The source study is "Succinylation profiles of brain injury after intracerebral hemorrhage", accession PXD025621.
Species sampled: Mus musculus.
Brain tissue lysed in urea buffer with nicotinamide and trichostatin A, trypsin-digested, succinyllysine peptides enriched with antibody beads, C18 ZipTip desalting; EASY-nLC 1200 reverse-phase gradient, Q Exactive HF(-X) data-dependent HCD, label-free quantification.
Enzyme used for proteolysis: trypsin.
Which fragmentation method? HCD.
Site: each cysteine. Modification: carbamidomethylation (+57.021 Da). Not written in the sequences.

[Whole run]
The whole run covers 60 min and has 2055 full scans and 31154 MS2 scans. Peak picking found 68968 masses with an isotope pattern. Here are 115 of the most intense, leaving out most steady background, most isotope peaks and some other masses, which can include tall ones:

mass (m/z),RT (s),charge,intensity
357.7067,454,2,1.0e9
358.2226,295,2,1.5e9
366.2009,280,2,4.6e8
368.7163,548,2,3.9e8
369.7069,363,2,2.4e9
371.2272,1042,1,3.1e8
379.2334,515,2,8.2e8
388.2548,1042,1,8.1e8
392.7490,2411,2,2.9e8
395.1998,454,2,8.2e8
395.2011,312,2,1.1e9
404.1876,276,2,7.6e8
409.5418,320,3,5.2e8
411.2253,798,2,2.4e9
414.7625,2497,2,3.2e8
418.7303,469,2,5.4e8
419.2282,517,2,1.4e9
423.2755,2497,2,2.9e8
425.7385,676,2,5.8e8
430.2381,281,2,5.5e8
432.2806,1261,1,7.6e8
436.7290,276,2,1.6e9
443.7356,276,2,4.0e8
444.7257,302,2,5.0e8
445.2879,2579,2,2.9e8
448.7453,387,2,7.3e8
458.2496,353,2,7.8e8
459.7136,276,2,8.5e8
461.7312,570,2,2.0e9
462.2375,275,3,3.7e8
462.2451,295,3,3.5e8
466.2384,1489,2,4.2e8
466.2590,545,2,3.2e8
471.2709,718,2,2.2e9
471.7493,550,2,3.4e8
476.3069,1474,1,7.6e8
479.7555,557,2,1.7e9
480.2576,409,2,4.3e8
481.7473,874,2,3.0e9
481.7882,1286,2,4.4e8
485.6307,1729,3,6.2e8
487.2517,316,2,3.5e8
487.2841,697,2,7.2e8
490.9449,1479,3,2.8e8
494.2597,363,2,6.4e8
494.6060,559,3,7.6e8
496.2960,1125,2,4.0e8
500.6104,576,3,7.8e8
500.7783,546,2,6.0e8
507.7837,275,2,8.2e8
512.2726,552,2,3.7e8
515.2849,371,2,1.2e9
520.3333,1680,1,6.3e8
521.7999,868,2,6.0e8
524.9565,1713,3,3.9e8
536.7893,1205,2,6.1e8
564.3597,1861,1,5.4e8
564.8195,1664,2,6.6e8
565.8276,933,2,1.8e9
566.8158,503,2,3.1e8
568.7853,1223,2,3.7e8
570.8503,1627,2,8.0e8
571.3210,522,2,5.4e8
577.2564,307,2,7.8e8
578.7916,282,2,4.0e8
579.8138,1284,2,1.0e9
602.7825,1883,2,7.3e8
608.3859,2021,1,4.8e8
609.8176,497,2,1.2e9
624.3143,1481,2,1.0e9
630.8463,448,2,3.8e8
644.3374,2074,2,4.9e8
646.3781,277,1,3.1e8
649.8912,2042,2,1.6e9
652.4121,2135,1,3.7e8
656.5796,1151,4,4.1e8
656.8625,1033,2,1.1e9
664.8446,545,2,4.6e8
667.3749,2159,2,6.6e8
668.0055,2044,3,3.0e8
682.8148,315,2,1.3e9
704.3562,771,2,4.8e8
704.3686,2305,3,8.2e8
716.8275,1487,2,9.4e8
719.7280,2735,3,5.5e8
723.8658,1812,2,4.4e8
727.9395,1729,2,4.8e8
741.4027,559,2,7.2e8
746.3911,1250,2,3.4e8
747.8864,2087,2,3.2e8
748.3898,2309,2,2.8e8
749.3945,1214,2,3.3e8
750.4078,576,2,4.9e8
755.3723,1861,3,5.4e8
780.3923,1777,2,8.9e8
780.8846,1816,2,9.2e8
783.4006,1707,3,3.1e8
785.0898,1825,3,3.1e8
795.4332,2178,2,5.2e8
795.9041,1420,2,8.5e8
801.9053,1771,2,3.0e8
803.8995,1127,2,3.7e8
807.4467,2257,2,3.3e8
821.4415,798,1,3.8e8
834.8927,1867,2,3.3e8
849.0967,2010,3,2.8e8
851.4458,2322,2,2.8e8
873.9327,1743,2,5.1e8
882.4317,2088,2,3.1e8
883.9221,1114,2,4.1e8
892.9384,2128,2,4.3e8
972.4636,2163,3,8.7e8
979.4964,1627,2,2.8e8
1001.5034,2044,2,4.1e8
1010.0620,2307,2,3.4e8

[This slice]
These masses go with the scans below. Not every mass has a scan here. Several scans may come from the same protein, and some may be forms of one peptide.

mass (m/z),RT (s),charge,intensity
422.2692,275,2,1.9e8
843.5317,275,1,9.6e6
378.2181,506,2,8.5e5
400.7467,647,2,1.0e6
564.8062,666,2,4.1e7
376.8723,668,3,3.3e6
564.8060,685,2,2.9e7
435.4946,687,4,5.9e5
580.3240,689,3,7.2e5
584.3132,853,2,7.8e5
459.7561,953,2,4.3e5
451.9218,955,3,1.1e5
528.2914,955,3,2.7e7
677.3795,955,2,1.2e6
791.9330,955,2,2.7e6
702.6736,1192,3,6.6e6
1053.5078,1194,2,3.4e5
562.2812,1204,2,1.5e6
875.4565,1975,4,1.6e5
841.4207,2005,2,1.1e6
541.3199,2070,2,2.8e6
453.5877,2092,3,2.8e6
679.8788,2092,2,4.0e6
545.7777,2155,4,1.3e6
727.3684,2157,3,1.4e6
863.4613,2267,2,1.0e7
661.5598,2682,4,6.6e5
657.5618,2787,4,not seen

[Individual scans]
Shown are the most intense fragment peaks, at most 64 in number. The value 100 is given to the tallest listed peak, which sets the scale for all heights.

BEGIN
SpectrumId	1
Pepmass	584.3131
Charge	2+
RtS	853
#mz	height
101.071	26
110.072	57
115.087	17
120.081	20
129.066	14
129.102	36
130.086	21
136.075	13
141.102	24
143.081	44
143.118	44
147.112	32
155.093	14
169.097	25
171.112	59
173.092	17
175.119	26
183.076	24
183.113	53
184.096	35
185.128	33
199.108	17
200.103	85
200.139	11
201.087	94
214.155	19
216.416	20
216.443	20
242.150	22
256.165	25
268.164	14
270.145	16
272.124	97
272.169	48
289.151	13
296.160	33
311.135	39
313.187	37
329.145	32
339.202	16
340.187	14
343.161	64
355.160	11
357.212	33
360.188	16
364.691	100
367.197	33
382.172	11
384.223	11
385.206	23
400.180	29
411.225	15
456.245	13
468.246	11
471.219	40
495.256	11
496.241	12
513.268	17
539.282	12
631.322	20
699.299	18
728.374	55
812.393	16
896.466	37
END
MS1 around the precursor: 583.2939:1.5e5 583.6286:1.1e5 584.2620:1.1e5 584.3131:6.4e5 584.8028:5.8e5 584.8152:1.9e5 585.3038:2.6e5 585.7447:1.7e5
ID: AVTPAPPMK(+100.02)R 0.99
Peaks accounted for: 143.118 a2, 171.112 b2, 175.119 y1, 364.691 y5++, 631.322 y4, 728.374 y5, 896.466 y7

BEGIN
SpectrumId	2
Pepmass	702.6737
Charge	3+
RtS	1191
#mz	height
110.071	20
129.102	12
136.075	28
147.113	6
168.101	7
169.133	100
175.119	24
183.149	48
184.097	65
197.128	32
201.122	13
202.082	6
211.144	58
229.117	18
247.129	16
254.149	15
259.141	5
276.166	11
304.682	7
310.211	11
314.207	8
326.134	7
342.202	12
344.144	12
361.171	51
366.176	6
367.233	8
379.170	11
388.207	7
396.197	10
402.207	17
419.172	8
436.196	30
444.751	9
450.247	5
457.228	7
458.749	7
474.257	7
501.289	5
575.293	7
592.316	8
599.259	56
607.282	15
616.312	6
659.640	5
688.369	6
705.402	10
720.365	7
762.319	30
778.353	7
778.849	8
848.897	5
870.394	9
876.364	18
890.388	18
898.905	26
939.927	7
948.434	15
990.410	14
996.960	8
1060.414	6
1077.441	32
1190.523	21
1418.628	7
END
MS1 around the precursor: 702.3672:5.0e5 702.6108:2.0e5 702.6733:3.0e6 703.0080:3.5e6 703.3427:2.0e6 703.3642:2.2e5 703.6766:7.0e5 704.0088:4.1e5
ID: LPVGPSHK(+100.02)LSNNYYCTR 0.99
Peaks accounted for: 110.071 immonium H, 136.075 immonium Y, 169.133 PV-CO internal, 175.119 y1, 183.149 a2, 197.128 PV internal, 201.122 LS internal, 202.082 SN internal, 211.144 b2, 254.149 PVG internal, 259.141 y2-NH3, 276.166 y2, 310.211 b3, 314.207 K(+100.02)L-CO internal, 342.202 K(+100.02)L internal, 366.176 HK(+100.02) internal, 367.233 b4, 379.170 GPSH internal, 419.172 y3-NH3, 436.196 y3, 458.749 b8++, 575.293 PVGPSH internal, 599.259 y4, 688.369 b7, 762.319 y5, 778.353 y11++, 778.849 y11++ isotope, 870.394 y13++, 876.364 y6, 890.388 y14-NH3++, 898.905 y14++, 939.927 y15-NH3++, 948.434 y15++, 990.410 y7, 996.960 y16++, 1060.414 y8-NH3, 1077.441 y8, 1190.523 y9, 1418.628 y10

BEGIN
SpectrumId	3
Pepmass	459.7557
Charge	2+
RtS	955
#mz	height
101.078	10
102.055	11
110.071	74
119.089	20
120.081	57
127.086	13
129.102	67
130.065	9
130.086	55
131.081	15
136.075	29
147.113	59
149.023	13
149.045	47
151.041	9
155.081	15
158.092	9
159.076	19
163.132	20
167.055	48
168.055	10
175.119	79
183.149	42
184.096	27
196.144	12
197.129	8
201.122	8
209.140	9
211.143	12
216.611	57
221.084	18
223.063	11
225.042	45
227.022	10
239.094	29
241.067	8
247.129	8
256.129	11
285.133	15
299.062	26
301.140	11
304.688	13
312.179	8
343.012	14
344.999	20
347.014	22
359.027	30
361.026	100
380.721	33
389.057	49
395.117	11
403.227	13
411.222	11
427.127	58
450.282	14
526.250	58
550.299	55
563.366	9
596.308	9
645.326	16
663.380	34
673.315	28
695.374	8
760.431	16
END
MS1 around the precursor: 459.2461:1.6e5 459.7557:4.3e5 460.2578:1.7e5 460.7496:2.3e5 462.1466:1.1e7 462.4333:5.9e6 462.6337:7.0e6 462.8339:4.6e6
ID: TGPLFK(+100.02)R 0.99
Peaks accounted for: 120.081 immonium F, 131.081 a2, 158.092 y1-NH3, 159.076 b2, 175.119 y1, 256.129 b3, 380.721 y5++, 403.227 y2, 550.299 y3, 663.380 y4, 760.431 y5

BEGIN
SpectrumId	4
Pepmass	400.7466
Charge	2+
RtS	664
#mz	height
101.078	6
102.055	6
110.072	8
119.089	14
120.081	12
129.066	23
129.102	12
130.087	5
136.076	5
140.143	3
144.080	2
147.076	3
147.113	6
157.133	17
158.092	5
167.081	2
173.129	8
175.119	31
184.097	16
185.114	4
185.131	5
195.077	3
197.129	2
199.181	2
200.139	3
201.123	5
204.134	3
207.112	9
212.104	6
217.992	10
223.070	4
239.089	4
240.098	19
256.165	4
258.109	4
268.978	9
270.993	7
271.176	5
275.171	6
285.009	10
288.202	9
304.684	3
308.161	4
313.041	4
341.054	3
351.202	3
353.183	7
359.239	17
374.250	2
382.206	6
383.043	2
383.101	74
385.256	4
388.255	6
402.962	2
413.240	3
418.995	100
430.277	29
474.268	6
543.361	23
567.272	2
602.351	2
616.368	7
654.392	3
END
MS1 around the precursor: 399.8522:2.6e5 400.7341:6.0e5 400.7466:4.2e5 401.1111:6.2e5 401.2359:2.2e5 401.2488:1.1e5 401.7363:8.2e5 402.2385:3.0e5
ID: ALK(+100.02)LGAK 0.55; or other 0.45
Peaks accounted for: 129.102 y1-H2O, 130.087 y1-NH3, 147.113 y1, 157.133 a2, 185.131 b2, 200.139 y2-H2O, 201.123 y2-NH3, 275.171 y3, 388.255 y4, 413.240 b3, 616.368 y5, 654.392 b6

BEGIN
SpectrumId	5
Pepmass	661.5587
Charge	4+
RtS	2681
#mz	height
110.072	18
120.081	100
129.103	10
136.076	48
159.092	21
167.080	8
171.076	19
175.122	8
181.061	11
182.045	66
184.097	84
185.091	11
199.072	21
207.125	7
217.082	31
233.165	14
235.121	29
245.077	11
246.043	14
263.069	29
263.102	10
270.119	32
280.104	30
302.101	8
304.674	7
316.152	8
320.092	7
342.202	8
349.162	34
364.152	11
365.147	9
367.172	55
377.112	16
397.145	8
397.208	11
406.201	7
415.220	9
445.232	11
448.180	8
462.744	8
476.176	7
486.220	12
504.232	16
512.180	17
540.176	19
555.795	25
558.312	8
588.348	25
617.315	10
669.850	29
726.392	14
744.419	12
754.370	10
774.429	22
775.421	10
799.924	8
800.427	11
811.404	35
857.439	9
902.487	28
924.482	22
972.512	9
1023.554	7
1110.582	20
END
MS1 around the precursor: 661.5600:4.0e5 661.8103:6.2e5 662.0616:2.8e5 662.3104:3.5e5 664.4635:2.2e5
ID: DM(+15.99)GGYSTTTDFIK(+100.02)SVIGHLHPHGG 0.99
Peaks accounted for: 110.072 immonium H, 120.081 immonium F, 136.076 immonium Y, 199.072 b2-CH4SO, 207.125 HP-CO internal, 217.082 TD internal, 235.121 HP internal, 263.069 b2, 263.102 DF internal, 270.119 y3, 316.152 K(+100.02)S internal, 320.092 b3, 342.202 IK(+100.02) internal, 349.162 y4-H2O, 364.152 TDF internal, 365.147 GGYS internal, 367.172 y4, 377.112 b4, 397.208 K(+100.02)SV-H2O internal, 406.201 y8++, 415.220 K(+100.02)SV internal, 445.232 GHLH internal, 462.744 y9++, 476.176 b5-CH4SO, 504.232 y5, 512.180 a5, 540.176 b5, 555.795 y11++, 617.315 y6, 669.850 y12++, 726.392 y13++, 754.370 y7, 799.924 y14++, 800.427 y14++ isotope, 811.404 y8, 857.439 y15++, 924.482 y9, 1023.554 y10, 1110.582 y11

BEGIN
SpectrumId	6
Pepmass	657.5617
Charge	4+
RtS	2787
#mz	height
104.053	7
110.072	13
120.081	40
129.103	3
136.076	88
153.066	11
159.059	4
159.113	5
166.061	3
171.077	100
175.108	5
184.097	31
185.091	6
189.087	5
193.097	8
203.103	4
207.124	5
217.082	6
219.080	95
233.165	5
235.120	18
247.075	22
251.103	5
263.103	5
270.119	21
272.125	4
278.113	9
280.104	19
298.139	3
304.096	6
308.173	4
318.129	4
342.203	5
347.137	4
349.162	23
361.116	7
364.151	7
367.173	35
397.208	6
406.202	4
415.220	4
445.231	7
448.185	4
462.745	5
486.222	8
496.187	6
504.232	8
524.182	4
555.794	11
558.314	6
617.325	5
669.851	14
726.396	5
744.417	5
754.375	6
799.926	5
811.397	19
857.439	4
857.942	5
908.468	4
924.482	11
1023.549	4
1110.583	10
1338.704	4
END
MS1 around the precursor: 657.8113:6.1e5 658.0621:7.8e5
Relative to scan 5, the neutral mass is about 15.99 Da lighter. Recurring here: that scan's y9++, y10, y11, y11++, y12++, y13++, y14++ and y15++. Shifted by that mass: that scan's b2 to 247.075, b3 to 304.096, b4 to 361.116, b5 to 524.182.
ID: DMGGYSTTTDFIK(+100.02)SVIGHLHPHGG 0.99
Peaks accounted for: 104.053 immonium M, 110.072 immonium H, 120.081 immonium F, 136.076 immonium Y, 171.077 ST-H2O internal, 175.108 TT-CO internal, 185.091 TT-H2O internal, 189.087 ST internal, 203.103 TT internal, 207.124 HP-CO internal, 217.082 TD internal, 219.080 a2, 235.120 HP internal, 247.075 b2, 251.103 YS internal, 263.103 DF internal, 270.119 y3, 278.113 GGY internal, 304.096 b3, 308.173 IGH internal, 318.129 TTD internal, 342.203 IK(+100.02) internal, 349.162 y4-H2O, 361.116 b4, 364.151 TDF internal, 367.173 y4, 397.208 K(+100.02)SV-H2O internal, 406.202 y8++, 415.220 K(+100.02)SV internal, 445.231 GHLH internal, 462.745 y9++, 496.187 a5, 504.232 y5, 524.182 b5, 555.794 y11++, 669.851 y12++, 726.396 y13++, 754.375 y7, 799.926 y14++, 811.397 y8, 857.439 y15++, 857.942 y15++ isotope, 924.482 y9, 1023.549 y10, 1110.583 y11, 1338.704 y12

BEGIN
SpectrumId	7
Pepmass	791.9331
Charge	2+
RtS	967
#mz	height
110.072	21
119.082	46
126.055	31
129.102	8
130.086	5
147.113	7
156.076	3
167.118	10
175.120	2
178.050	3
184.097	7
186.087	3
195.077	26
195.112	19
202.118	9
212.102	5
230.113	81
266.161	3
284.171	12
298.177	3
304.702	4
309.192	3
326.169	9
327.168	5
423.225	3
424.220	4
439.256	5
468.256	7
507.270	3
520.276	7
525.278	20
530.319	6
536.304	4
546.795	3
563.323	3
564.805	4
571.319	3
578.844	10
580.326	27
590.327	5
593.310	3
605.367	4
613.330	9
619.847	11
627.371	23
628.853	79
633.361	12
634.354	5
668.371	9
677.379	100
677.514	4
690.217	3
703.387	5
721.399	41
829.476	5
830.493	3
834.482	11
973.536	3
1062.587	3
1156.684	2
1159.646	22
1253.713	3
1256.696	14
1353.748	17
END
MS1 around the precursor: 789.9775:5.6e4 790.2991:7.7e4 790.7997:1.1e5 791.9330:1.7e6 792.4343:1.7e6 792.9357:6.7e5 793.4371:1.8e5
ID: TQPPPK(+100.02)LPVGPSHK 0.99
Peaks accounted for: 110.072 immonium H, 129.102 y1-H2O, 130.086 y1-NH3, 147.113 y1, 167.118 PP-CO internal, 195.112 PP internal, 202.118 a2, 212.102 b2-H2O, 230.113 b2, 266.161 y2-H2O, 284.171 y2, 298.177 PK(+100.02)-CO internal, 326.169 PK(+100.02) internal, 327.168 b3, 423.225 b7-NH3++, 424.220 b4, 439.256 PK(+100.02)L internal, 468.256 y4, 507.270 y5-H2O, 520.276 PPPK(+100.02) internal, 525.278 y5, 536.304 PPK(+100.02)L internal, 571.319 y10-H2O++, 580.326 y10++, 619.847 y11-H2O++, 628.853 y11++, 633.361 PPPK(+100.02)L internal, 668.371 y12-H2O++, 677.379 y12++, 703.387 y7-H2O, 721.399 y7, 834.482 y8, 1062.587 y9, 1159.646 y10, 1256.696 y11, 1353.748 y12

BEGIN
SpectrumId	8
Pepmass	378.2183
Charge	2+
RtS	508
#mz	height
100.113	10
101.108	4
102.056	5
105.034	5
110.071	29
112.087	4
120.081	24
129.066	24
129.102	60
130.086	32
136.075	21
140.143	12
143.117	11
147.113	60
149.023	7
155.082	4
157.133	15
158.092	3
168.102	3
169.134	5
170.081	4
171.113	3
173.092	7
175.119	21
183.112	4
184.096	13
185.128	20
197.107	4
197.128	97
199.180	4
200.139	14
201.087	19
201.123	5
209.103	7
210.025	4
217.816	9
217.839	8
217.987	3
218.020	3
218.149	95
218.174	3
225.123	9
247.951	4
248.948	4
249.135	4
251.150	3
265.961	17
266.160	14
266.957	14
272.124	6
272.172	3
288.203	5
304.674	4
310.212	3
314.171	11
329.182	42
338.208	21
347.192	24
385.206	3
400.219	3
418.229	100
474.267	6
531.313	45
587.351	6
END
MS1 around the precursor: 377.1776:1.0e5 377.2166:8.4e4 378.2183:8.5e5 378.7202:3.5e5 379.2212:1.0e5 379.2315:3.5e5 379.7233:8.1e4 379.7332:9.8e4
ID: (-17.03)-QILEAAK 0.30; or other 0.70
Peaks accounted for: 101.108 immonium K, 102.056 immonium E, 129.102 y1-H2O, 130.086 y1-NH3, 147.113 y1, 173.092 EA-CO internal, 197.128 a2, 200.139 y2-H2O, 201.087 EA internal, 201.123 y2-NH3, 218.149 y2, 225.123 b2, 266.160 y5++, 272.124 EAA internal, 310.212 a3, 314.171 LEA internal, 338.208 b3, 385.206 LEAA internal, 400.219 y4-H2O, 418.229 y4, 531.313 y5

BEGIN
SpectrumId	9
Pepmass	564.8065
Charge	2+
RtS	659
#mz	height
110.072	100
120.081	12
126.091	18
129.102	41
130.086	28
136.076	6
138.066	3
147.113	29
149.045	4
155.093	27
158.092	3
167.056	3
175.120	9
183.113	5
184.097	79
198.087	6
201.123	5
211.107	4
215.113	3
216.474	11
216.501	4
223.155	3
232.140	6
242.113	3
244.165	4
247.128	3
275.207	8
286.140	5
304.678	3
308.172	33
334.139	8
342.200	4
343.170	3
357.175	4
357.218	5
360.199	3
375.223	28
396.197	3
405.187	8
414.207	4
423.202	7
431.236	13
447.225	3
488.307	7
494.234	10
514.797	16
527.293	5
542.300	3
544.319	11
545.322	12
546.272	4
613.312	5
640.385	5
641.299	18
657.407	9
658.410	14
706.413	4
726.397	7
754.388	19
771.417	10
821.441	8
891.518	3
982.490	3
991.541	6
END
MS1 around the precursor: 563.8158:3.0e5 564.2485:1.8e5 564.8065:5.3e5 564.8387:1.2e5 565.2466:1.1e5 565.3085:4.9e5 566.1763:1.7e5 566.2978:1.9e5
ID: HK(+100.02)AGFLDLK 0.85; or HK(+100.02)GAFLDLK 0.15
Two adjacent residues could be the other way round.
Peaks accounted for (top candidate): 110.072 immonium H, 120.081 immonium F, 129.102 y1-H2O, 130.086 y1-NH3, 147.113 y1, 342.200 LDL internal, 357.175 K(+100.02)AG internal, 375.223 y3, 488.307 y4, 494.234 b4, 613.312 a5, 641.299 b5, 726.397 a6, 754.388 b6, 982.490 b8, 991.541 y8

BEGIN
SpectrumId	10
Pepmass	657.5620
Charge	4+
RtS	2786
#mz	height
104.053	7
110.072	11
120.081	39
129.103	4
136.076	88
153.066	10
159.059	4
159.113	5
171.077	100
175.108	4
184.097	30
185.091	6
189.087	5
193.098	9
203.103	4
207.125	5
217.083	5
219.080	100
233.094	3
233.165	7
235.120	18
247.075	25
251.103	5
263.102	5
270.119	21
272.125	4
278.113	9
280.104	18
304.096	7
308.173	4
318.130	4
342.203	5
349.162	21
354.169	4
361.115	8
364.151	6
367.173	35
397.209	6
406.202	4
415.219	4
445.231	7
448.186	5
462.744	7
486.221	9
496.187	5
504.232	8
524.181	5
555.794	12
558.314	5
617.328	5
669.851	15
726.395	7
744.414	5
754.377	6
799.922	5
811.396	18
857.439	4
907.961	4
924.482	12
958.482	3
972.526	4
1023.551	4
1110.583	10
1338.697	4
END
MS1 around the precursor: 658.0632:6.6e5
Same precursor as scan 6 and at about the same time. Recurring here: that scan's y10, y11, y11++, y12, y12++, y13++, y14++ and y15++.
ID: DMGGYSTTTDFIK(+100.02)SVIGHLHPHGG 0.99
Peaks accounted for: 104.053 immonium M, 110.072 immonium H, 120.081 immonium F, 136.076 immonium Y, 171.077 ST-H2O internal, 175.108 TT-CO internal, 185.091 TT-H2O internal, 189.087 ST internal, 203.103 TT internal, 207.125 HP-CO internal, 217.083 TD internal, 219.080 a2, 233.094 YS-H2O internal, 235.120 HP internal, 247.075 b2, 251.103 YS internal, 263.102 DF internal, 270.119 y3, 278.113 GGY internal, 304.096 b3, 308.173 IGH internal, 318.130 TTD internal, 342.203 IK(+100.02) internal, 349.162 y4-H2O, 361.115 b4, 364.151 TDF internal, 367.173 y4, 397.209 K(+100.02)SV-H2O internal, 406.202 y8++, 415.219 K(+100.02)SV internal, 445.231 GHLH internal, 462.744 y9++, 496.187 a5, 504.232 y5, 524.181 b5, 555.794 y11++, 669.851 y12++, 726.395 y13++, 754.377 y7, 799.922 y14++, 811.396 y8, 857.439 y15++, 907.961 y16++, 924.482 y9, 958.482 y17++, 1023.551 y10, 1110.583 y11, 1338.697 y12

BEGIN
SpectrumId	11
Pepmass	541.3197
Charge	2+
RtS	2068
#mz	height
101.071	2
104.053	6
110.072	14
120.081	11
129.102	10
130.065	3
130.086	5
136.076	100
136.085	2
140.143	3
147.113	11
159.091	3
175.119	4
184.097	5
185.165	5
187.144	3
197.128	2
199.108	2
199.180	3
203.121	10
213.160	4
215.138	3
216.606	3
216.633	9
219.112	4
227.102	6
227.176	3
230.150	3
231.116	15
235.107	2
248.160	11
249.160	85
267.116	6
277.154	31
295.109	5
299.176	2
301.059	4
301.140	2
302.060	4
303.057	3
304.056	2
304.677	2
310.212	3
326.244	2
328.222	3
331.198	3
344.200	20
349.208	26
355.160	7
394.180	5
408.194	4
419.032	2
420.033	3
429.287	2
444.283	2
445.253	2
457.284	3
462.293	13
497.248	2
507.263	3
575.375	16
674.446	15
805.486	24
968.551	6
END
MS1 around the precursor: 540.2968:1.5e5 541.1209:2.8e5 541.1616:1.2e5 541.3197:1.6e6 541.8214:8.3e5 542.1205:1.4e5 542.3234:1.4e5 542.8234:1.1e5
ID: LYMVLITTK 0.99
Peaks accounted for: 104.053 immonium M, 129.102 y1-H2O, 130.086 y1-NH3, 136.076 immonium Y, 147.113 y1, 185.165 VL-CO internal, 187.144 IT-CO internal, 197.128 IT-H2O internal, 199.180 LI-CO internal, 203.121 MV-CO internal, 213.160 VL internal, 215.138 IT internal, 227.176 LI internal, 230.150 y2-H2O, 231.116 MV internal, 248.160 y2, 249.160 a2, 267.116 YM-CO internal, 277.154 b2, 295.109 YM internal, 310.212 LIT-H2O internal, 326.244 VLI internal, 328.222 LIT internal, 331.198 y3-H2O, 344.200 MVL internal, 349.208 y3, 394.180 YMV internal, 408.194 b3, 444.283 y4-H2O, 457.284 MVLI internal, 462.293 y4, 507.263 b4, 575.375 y5, 674.446 y6, 805.486 y7, 968.551 y8

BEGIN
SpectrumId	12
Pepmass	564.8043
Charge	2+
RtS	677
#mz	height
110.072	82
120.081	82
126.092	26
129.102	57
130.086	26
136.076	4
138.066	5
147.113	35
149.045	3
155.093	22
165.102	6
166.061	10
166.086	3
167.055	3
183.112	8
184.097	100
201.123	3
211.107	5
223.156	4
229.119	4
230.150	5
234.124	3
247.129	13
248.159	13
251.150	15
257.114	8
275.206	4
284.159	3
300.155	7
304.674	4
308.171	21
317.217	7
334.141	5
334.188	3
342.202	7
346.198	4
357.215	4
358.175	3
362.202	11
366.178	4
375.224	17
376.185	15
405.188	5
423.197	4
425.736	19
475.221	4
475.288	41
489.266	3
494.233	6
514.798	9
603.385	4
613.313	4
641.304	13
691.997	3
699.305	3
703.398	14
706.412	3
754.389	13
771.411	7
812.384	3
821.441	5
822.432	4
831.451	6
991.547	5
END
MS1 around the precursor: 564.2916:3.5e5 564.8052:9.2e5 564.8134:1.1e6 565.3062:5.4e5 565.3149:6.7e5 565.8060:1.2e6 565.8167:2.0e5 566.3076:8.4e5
Same precursor as scan 9 and at about the same time. Recurring here: scan 9's b4, b5, b6, y1, y3 and y8.
ID: HK(+100.02)AGFLDLK 0.75; or HK(+100.02)GAFLDLK 0.25
Two adjacent residues could be the other way round.
Peaks accounted for (top candidate): 110.072 immonium H, 120.081 immonium F, 129.102 y1-H2O, 130.086 y1-NH3, 147.113 y1, 342.202 LDL internal, 357.215 y3-H2O, 366.178 b2, 375.224 y3, 376.185 FLD internal, 494.233 b4, 613.313 a5, 641.304 b5, 754.389 b6, 991.547 y8

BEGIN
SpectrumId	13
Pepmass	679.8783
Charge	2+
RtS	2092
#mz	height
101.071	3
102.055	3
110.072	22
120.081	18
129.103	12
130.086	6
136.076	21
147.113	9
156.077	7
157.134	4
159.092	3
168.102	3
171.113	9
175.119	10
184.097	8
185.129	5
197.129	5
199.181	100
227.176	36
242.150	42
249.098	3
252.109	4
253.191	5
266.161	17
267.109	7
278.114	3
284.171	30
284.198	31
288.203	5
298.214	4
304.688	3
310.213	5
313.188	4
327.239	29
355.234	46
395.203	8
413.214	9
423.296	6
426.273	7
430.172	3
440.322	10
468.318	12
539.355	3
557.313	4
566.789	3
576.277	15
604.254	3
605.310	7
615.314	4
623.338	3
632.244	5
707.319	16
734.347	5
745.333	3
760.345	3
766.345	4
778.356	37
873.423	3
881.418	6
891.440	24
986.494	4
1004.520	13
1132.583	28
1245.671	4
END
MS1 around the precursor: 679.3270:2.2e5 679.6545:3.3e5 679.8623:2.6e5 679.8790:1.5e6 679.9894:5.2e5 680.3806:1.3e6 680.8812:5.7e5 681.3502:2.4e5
ID: LLQIIK(+100.02)TCNR 0.99
Peaks accounted for: 101.071 immonium Q, 175.119 y1, 199.181 a2, 227.176 b2, 242.150 LQ internal, 327.239 a3, 355.234 b3, 440.322 a4, 468.318 b4, 566.789 y8++, 623.338 y9++, 760.345 y5-H2O, 778.356 y5, 873.423 y6-H2O, 891.440 y6, 986.494 y7-H2O, 1004.520 y7, 1132.583 y8, 1245.671 y9

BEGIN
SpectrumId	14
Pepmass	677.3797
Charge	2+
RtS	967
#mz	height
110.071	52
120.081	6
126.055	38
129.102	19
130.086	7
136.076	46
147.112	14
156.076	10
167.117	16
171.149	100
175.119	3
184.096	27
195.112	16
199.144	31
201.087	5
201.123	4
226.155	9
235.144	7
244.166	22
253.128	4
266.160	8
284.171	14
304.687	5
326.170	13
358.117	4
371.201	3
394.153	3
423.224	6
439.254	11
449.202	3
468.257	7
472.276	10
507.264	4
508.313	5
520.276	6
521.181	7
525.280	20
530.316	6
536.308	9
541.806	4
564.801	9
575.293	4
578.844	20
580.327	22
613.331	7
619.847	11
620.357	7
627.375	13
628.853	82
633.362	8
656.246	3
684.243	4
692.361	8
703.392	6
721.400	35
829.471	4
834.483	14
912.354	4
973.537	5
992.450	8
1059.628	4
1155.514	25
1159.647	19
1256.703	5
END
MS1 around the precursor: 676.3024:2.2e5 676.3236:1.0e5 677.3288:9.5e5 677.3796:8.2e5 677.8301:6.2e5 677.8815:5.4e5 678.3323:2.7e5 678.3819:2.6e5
Against scan 7, the neutral mass is about 229.11 Da lighter. The two peak together, so the shorter may have broken off the longer in the ion source. Recurring here: scan 7's y4, y5, y7, y8, y10, y10++, y11 and y11++. Shifted by that mass: scan 7's b4 to 195.112 (b2 here).
ID: PPPK(+100.02)LPVGPSHK 0.90
Peaks accounted for: 110.071 immonium H, 129.102 y1-H2O, 130.086 y1-NH3, 147.112 y1, 167.117 a2, 195.112 b2, 266.160 y2-H2O, 284.171 y2, 326.170 PK(+100.02) internal, 371.201 y3, 423.224 PPK(+100.02) internal, 439.254 PK(+100.02)L internal, 468.257 y4, 507.264 y5-H2O, 520.276 b4, 525.280 y5, 536.308 PPK(+100.02)L internal, 575.293 PVGPSH internal, 580.327 y10++, 619.847 y11-H2O++, 628.853 y11++, 633.362 b5, 703.392 y7-H2O, 721.400 y7, 829.471 b7, 834.483 y8, 1159.647 y10, 1256.703 y11

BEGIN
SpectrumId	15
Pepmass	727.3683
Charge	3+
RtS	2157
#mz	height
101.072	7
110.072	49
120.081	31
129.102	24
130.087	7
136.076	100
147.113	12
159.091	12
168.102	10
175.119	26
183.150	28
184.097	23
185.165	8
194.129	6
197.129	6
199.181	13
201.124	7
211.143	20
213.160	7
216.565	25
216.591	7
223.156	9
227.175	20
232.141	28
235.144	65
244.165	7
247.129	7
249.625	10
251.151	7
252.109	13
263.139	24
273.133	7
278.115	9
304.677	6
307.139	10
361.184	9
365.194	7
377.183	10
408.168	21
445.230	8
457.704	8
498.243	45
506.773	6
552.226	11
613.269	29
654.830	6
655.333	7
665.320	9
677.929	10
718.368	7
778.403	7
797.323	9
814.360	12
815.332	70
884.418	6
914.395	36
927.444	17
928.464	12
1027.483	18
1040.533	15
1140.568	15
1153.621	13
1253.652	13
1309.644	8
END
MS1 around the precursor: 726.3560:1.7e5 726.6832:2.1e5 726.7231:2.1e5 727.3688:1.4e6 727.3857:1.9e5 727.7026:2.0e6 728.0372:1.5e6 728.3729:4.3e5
ID: VYNWNHIILLVSDDHEGR 0.99
Peaks accounted for: 110.072 immonium H, 136.076 immonium Y, 159.091 immonium W, 175.119 y1, 185.165 LV-CO internal, 199.181 II-CO internal, 213.160 LV internal, 223.156 HI-CO internal, 227.175 II internal, 232.141 y2, 235.144 a2, 249.625 y4++, 251.151 HI internal, 252.109 NH internal, 263.139 b2, 278.115 YN internal, 307.139 y5++, 361.184 y3, 365.194 NHI internal, 377.183 b3, 408.168 y7++, 457.704 y8++, 498.243 y4, 613.269 y5, 814.360 b6, 815.332 y7, 914.395 y8, 927.444 b7, 1027.483 y9, 1040.533 b8, 1140.568 y10, 1153.621 b9, 1253.652 y11

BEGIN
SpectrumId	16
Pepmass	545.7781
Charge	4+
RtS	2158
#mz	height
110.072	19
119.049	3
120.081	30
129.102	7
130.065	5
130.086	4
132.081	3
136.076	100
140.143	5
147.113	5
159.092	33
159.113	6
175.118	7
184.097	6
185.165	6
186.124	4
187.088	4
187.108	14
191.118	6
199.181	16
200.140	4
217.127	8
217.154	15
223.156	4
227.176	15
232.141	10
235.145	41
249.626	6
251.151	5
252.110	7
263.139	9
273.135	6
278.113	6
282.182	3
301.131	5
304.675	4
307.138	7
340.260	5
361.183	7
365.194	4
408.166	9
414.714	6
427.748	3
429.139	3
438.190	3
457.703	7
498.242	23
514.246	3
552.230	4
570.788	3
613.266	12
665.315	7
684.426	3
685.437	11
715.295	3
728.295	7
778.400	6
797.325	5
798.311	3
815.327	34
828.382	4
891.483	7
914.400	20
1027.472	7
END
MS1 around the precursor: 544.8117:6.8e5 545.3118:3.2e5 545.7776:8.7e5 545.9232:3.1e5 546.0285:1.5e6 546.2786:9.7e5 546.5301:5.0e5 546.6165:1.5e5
The same neutral mass as scan 15, in a different charge state and at about the same time. Recurring here: scan 15's y4++, y5, y5++, y7, y7++, y8, y8++ and y9.
ID: VYNWNHIILLVSDDHEGR 0.99
Peaks accounted for: 110.072 immonium H, 136.076 immonium Y, 159.092 immonium W, 159.113 VS-CO internal, 175.118 y1, 187.108 VS internal, 199.181 II-CO internal, 223.156 HI-CO internal, 227.176 II internal, 232.141 y2, 235.145 a2, 249.626 y4++, 251.151 HI internal, 252.110 NH internal, 263.139 b2, 273.135 NW-CO internal, 278.113 YN internal, 301.131 NW internal, 307.138 y5++, 340.260 IIL internal, 361.183 y3, 365.194 NHI internal, 408.166 y7++, 438.190 WNH internal, 457.703 y8++, 498.242 y4, 514.246 y9++, 552.230 NWNH internal, 570.788 y10++, 613.266 y5, 728.295 y6, 797.325 b6-NH3, 798.311 y7-NH3, 815.327 y7, 914.400 y8, 1027.472 y9

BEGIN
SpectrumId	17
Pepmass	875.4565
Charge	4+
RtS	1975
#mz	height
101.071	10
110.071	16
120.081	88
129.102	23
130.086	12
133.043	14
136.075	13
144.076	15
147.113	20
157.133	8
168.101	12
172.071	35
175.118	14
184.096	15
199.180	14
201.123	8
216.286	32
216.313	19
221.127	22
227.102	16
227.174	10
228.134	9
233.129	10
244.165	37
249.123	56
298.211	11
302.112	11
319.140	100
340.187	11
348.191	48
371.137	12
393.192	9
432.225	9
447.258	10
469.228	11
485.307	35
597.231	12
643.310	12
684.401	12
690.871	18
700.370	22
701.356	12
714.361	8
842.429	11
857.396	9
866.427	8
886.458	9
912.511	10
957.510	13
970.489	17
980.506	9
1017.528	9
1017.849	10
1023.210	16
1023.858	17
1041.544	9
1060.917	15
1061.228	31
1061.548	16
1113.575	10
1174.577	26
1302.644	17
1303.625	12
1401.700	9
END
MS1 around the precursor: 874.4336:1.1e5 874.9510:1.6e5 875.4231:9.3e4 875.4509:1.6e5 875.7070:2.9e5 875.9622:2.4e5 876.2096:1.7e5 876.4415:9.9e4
ID: no peptide assigned

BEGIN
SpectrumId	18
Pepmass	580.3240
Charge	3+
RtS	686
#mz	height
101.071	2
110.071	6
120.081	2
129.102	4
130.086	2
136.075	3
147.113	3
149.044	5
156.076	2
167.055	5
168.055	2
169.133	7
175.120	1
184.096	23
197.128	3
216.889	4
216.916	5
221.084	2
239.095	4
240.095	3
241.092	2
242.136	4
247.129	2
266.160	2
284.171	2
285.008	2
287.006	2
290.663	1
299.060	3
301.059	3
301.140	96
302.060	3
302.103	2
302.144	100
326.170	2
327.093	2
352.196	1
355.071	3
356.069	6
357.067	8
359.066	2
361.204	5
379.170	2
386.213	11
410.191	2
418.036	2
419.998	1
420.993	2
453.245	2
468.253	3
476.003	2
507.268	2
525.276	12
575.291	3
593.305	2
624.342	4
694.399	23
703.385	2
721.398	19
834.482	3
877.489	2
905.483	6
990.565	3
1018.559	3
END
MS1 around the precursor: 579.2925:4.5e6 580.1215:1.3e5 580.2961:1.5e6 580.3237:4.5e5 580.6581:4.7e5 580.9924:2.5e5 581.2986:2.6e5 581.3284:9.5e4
Relative to scan 7, this peptide measures about 156.10 Da heavier. The peaks in common include that scan's y1, y2, y4, y5, y7 and y8. Moved by the same mass: that scan's b2 to 386.213 (b3 here).
ID: RTQPPPK(+100.02)LPVGPSHK 0.99
Peaks accounted for: 101.071 immonium Q, 110.071 immonium H, 129.102 y1-H2O, 130.086 y1-NH3, 147.113 y1, 242.136 b4++, 266.160 y2-H2O, 284.171 y2, 290.663 b5++, 352.196 y7-H2O++, 361.204 y7++, 379.170 GPSH internal, 386.213 b3, 453.245 b7++, 468.253 y4, 507.268 y5-H2O, 525.276 y5, 575.291 PVGPSH internal, 624.342 y6, 703.385 y7-H2O, 721.398 y7, 834.482 y8, 877.489 a7, 905.483 b7, 990.565 a8, 1018.559 b8

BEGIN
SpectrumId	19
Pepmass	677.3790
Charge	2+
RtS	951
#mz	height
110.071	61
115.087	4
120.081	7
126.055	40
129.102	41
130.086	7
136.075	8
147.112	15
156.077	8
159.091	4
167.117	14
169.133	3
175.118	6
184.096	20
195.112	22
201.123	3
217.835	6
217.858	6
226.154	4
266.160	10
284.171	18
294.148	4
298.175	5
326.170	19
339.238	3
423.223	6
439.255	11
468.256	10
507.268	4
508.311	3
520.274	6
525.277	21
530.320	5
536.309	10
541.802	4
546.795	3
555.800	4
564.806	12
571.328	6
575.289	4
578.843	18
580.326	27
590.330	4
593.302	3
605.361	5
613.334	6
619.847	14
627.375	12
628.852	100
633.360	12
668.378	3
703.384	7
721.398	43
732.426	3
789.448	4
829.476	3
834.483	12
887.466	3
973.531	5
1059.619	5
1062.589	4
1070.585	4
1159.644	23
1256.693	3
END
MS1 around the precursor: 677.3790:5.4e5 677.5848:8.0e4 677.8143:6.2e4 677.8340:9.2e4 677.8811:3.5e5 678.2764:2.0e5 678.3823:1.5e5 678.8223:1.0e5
Same precursor as scan 14 and at about the same time. The peaks in common include that scan's y4, y5, y7, y8, y10, y10++, y11 and y11++.
ID: PPPK(+100.02)LPVGPSHK 0.90
Peaks accounted for: 110.071 immonium H, 129.102 y1-H2O, 130.086 y1-NH3, 147.112 y1, 167.117 a2, 195.112 b2, 266.160 y2-H2O, 284.171 y2, 298.175 PK(+100.02)-CO internal, 326.170 PK(+100.02) internal, 423.223 PPK(+100.02) internal, 439.255 PK(+100.02)L internal, 468.256 y4, 507.268 y5-H2O, 520.274 b4, 525.277 y5, 536.309 PPK(+100.02)L internal, 575.289 PVGPSH internal, 580.326 y10++, 605.361 a5, 619.847 y11-H2O++, 628.852 y11++, 633.360 b5, 668.378 parent-H2O++, 703.384 y7-H2O, 721.398 y7, 732.426 PPK(+100.02)LPV internal, 829.476 b7, 834.483 y8, 1062.589 y9, 1070.585 b10, 1159.644 y10, 1256.693 y11

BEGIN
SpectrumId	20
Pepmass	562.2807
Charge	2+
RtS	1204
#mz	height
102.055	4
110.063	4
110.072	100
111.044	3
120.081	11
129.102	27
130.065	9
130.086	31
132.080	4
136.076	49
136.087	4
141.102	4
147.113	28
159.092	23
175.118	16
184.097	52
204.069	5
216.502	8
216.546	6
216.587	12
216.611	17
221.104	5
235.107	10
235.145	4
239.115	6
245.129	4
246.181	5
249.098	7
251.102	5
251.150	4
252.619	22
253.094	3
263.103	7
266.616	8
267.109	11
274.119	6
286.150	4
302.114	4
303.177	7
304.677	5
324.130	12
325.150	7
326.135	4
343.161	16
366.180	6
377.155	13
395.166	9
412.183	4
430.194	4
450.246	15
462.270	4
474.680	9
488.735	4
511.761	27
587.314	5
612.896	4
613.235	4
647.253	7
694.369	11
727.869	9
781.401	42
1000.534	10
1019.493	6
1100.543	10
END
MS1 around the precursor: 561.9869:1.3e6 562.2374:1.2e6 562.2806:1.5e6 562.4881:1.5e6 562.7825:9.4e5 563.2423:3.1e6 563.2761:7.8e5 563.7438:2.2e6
ID: NK(+100.02)SMLFQR 0.99
Peaks accounted for: 120.081 immonium F, 175.118 y1, 286.150 y2-NH3, 303.177 y2, 325.150 b2-H2O, 326.135 b2-NH3, 343.161 b2, 412.183 b3-H2O, 430.194 b3, 450.246 y3, 694.369 y5, 781.401 y6

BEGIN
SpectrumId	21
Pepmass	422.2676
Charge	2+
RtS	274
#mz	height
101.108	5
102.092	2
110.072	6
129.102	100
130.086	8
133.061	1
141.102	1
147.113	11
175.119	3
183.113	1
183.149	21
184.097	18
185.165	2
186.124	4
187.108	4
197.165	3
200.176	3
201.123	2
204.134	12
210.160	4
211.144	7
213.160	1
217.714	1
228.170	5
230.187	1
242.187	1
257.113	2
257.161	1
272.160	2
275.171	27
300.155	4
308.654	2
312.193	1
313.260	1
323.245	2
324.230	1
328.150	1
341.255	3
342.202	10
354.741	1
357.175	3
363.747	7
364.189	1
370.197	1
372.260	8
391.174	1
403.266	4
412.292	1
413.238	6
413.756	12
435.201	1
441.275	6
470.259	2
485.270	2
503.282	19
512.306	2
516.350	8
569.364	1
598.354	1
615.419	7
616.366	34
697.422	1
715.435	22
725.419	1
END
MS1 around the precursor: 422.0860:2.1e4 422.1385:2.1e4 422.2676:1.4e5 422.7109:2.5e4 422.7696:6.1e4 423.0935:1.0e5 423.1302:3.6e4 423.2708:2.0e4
ID: KVIK(+100.02)AGK 0.99
Peaks accounted for: 101.108 a1, 129.102 y1-H2O, 130.086 y1-NH3, 147.113 y1, 185.165 VI-CO internal, 186.124 y2-H2O, 187.108 y2-NH3, 200.176 a2, 204.134 y2, 210.160 b2-H2O, 211.144 b2-NH3, 213.160 VI internal, 228.170 b2, 257.161 y3-H2O, 272.160 K(+100.02)A-CO internal, 275.171 y3, 300.155 K(+100.02)A internal, 312.193 b5-NH3++, 313.260 a3, 323.245 b3-H2O, 324.230 b3-NH3, 341.255 b3, 342.202 IK(+100.02) internal, 357.175 K(+100.02)AG internal, 413.238 IK(+100.02)A internal, 413.756 parent-NH3++, 470.259 IK(+100.02)AG internal, 485.270 y4-H2O, 503.282 y4, 512.306 VIK(+100.02)A internal, 569.364 b4, 616.366 y5, 697.422 b6, 715.435 y6

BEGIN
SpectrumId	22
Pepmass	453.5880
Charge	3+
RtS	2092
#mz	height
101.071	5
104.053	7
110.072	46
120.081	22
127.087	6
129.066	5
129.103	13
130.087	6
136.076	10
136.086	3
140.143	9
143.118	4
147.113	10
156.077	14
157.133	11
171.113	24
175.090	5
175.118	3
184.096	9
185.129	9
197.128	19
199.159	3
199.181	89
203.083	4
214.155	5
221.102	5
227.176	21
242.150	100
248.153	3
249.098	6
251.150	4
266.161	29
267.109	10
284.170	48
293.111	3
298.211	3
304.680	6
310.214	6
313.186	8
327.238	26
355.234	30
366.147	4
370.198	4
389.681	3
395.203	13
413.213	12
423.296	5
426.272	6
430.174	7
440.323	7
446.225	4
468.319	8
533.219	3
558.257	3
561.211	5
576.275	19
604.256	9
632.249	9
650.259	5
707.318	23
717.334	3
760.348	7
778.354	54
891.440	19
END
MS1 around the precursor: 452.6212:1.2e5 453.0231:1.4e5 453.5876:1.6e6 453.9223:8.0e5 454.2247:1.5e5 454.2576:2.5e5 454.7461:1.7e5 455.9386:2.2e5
Same neutral mass as scan 13, in a different charge state and at about the same time. Shared peaks include that scan's b2, b3, b4, y1, y5 and y6.
ID: LLQIIK(+100.02)TCNR 0.90
Peaks accounted for: 101.071 immonium Q, 175.118 y1, 199.181 a2, 227.176 b2, 267.109 y4-NH3++, 327.238 a3, 355.234 b3, 389.681 y5++, 440.323 a4, 446.225 y6++, 468.319 b4, 533.219 y4-NH3, 760.348 y5-H2O, 778.354 y5, 891.440 y6

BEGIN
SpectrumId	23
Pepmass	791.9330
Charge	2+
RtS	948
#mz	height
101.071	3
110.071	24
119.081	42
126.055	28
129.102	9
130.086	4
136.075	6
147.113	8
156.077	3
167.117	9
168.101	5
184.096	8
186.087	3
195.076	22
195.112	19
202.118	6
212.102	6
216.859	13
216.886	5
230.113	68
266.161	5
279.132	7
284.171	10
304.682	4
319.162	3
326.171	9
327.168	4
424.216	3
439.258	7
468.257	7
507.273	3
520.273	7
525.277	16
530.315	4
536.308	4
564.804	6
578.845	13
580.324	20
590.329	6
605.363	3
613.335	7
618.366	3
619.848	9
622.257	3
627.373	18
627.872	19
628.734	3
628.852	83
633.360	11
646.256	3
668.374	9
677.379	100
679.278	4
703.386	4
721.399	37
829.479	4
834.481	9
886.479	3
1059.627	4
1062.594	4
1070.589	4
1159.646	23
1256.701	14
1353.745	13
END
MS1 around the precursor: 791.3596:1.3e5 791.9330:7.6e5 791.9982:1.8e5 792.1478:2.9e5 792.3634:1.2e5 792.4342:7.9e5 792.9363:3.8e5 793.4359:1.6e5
Same precursor as scan 7 and at about the same time. The peaks in common include that scan's y8, y9, y10, y10++, y11, y11++, y12 and y12++.
ID: TQPPPK(+100.02)LPVGPSHK 0.99
Peaks accounted for: 101.071 immonium Q, 110.071 immonium H, 129.102 y1-H2O, 130.086 y1-NH3, 147.113 y1, 167.117 PP-CO internal, 195.112 PP internal, 202.118 a2, 212.102 b2-H2O, 230.113 b2, 266.161 y2-H2O, 284.171 y2, 326.171 PK(+100.02) internal, 327.168 b3, 424.216 b4, 439.258 PK(+100.02)L internal, 468.257 y4, 520.273 PPPK(+100.02) internal, 525.277 y5, 536.308 PPK(+100.02)L internal, 580.324 y10++, 619.848 y11-H2O++, 628.852 y11++, 633.360 PPPK(+100.02)L internal, 668.374 y12-H2O++, 677.379 y12++, 703.386 y7-H2O, 721.399 y7, 834.481 y8, 1062.594 y9, 1159.646 y10, 1256.701 y11, 1353.745 y12

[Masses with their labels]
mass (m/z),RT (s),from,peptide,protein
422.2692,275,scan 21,KVIK(+100.02)AGK,Idh3b
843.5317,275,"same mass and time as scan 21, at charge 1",KVIK(+100.02)AGK,Idh3b
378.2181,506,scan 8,(-17.03)-QILEAAK (only a guess),"Tln1 (or a close relative), if the peptide is right"
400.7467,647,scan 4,ALK(+100.02)LGAK (uncertain),"Arcn1 (or a close relative), if the peptide is right"
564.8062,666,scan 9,HK(+100.02)AGFLDLK,Tln1
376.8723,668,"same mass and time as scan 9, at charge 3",HK(+100.02)AGFLDLK,Tln1
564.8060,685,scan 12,HK(+100.02)AGFLDLK (uncertain),"Tln1, if the peptide is right"
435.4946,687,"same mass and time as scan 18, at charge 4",RTQPPPK(+100.02)LPVGPSHK,Ndufa7
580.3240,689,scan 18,RTQPPPK(+100.02)LPVGPSHK,Ndufa7
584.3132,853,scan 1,AVTPAPPMK(+100.02)R,Ndufa7
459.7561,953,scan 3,TGPLFK(+100.02)R,Grin1
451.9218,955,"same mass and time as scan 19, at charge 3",PPPK(+100.02)LPVGPSHK,Ndufa7
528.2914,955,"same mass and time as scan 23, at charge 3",TQPPPK(+100.02)LPVGPSHK,Ndufa7
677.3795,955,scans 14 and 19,PPPK(+100.02)LPVGPSHK,Ndufa7
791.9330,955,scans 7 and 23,TQPPPK(+100.02)LPVGPSHK,Ndufa7
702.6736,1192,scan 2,LPVGPSHK(+100.02)LSNNYYCTR,Ndufa7
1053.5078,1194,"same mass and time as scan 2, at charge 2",LPVGPSHK(+100.02)LSNNYYCTR,Ndufa7
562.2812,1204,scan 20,NK(+100.02)SMLFQR,Ndufb1
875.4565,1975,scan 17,no label,-
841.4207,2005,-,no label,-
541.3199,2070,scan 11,LYMVLITTK,Arcn1
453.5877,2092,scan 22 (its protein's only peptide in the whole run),LLQIIK(+100.02)TCNR,Cfap99 (rests on one peptide)
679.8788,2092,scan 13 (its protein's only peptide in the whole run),LLQIIK(+100.02)TCNR,Cfap99 (rests on one peptide)
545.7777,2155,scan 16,VYNWNHIILLVSDDHEGR,Grin1
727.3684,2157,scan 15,VYNWNHIILLVSDDHEGR,Grin1
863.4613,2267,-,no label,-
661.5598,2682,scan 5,DM(+15.99)GGYSTTTDFIK(+100.02)SVIGHLHPHGG,Idh3b
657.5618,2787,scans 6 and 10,DMGGYSTTTDFIK(+100.02)SVIGHLHPHGG,Idh3b

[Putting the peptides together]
- Scans 1, 2, 7, 14, 18, 19 and 23: 5 peptides of NADH dehydrogenase [ubiquinone] 1 alpha subcomplex subunit 7 (Ndufa7, Q9Z1P6). These scans cover residues 34-57 and 94-103 of its 113 residues.
- Scans 3, 15 and 16: 2 peptides of Glutamate receptor ionotropic, NMDA 1 (Grin1, P35438). These scans cover residues 157-174 and 317-323 of its 938 residues.
- Scans 5, 6, 10 and 21: 2 peptides of Isocitrate dehydrogenase [NAD] subunit, mitochondrial (Idh3b, Q91VA7). These scans cover residues 350-356 and 361-384 of its 384 residues.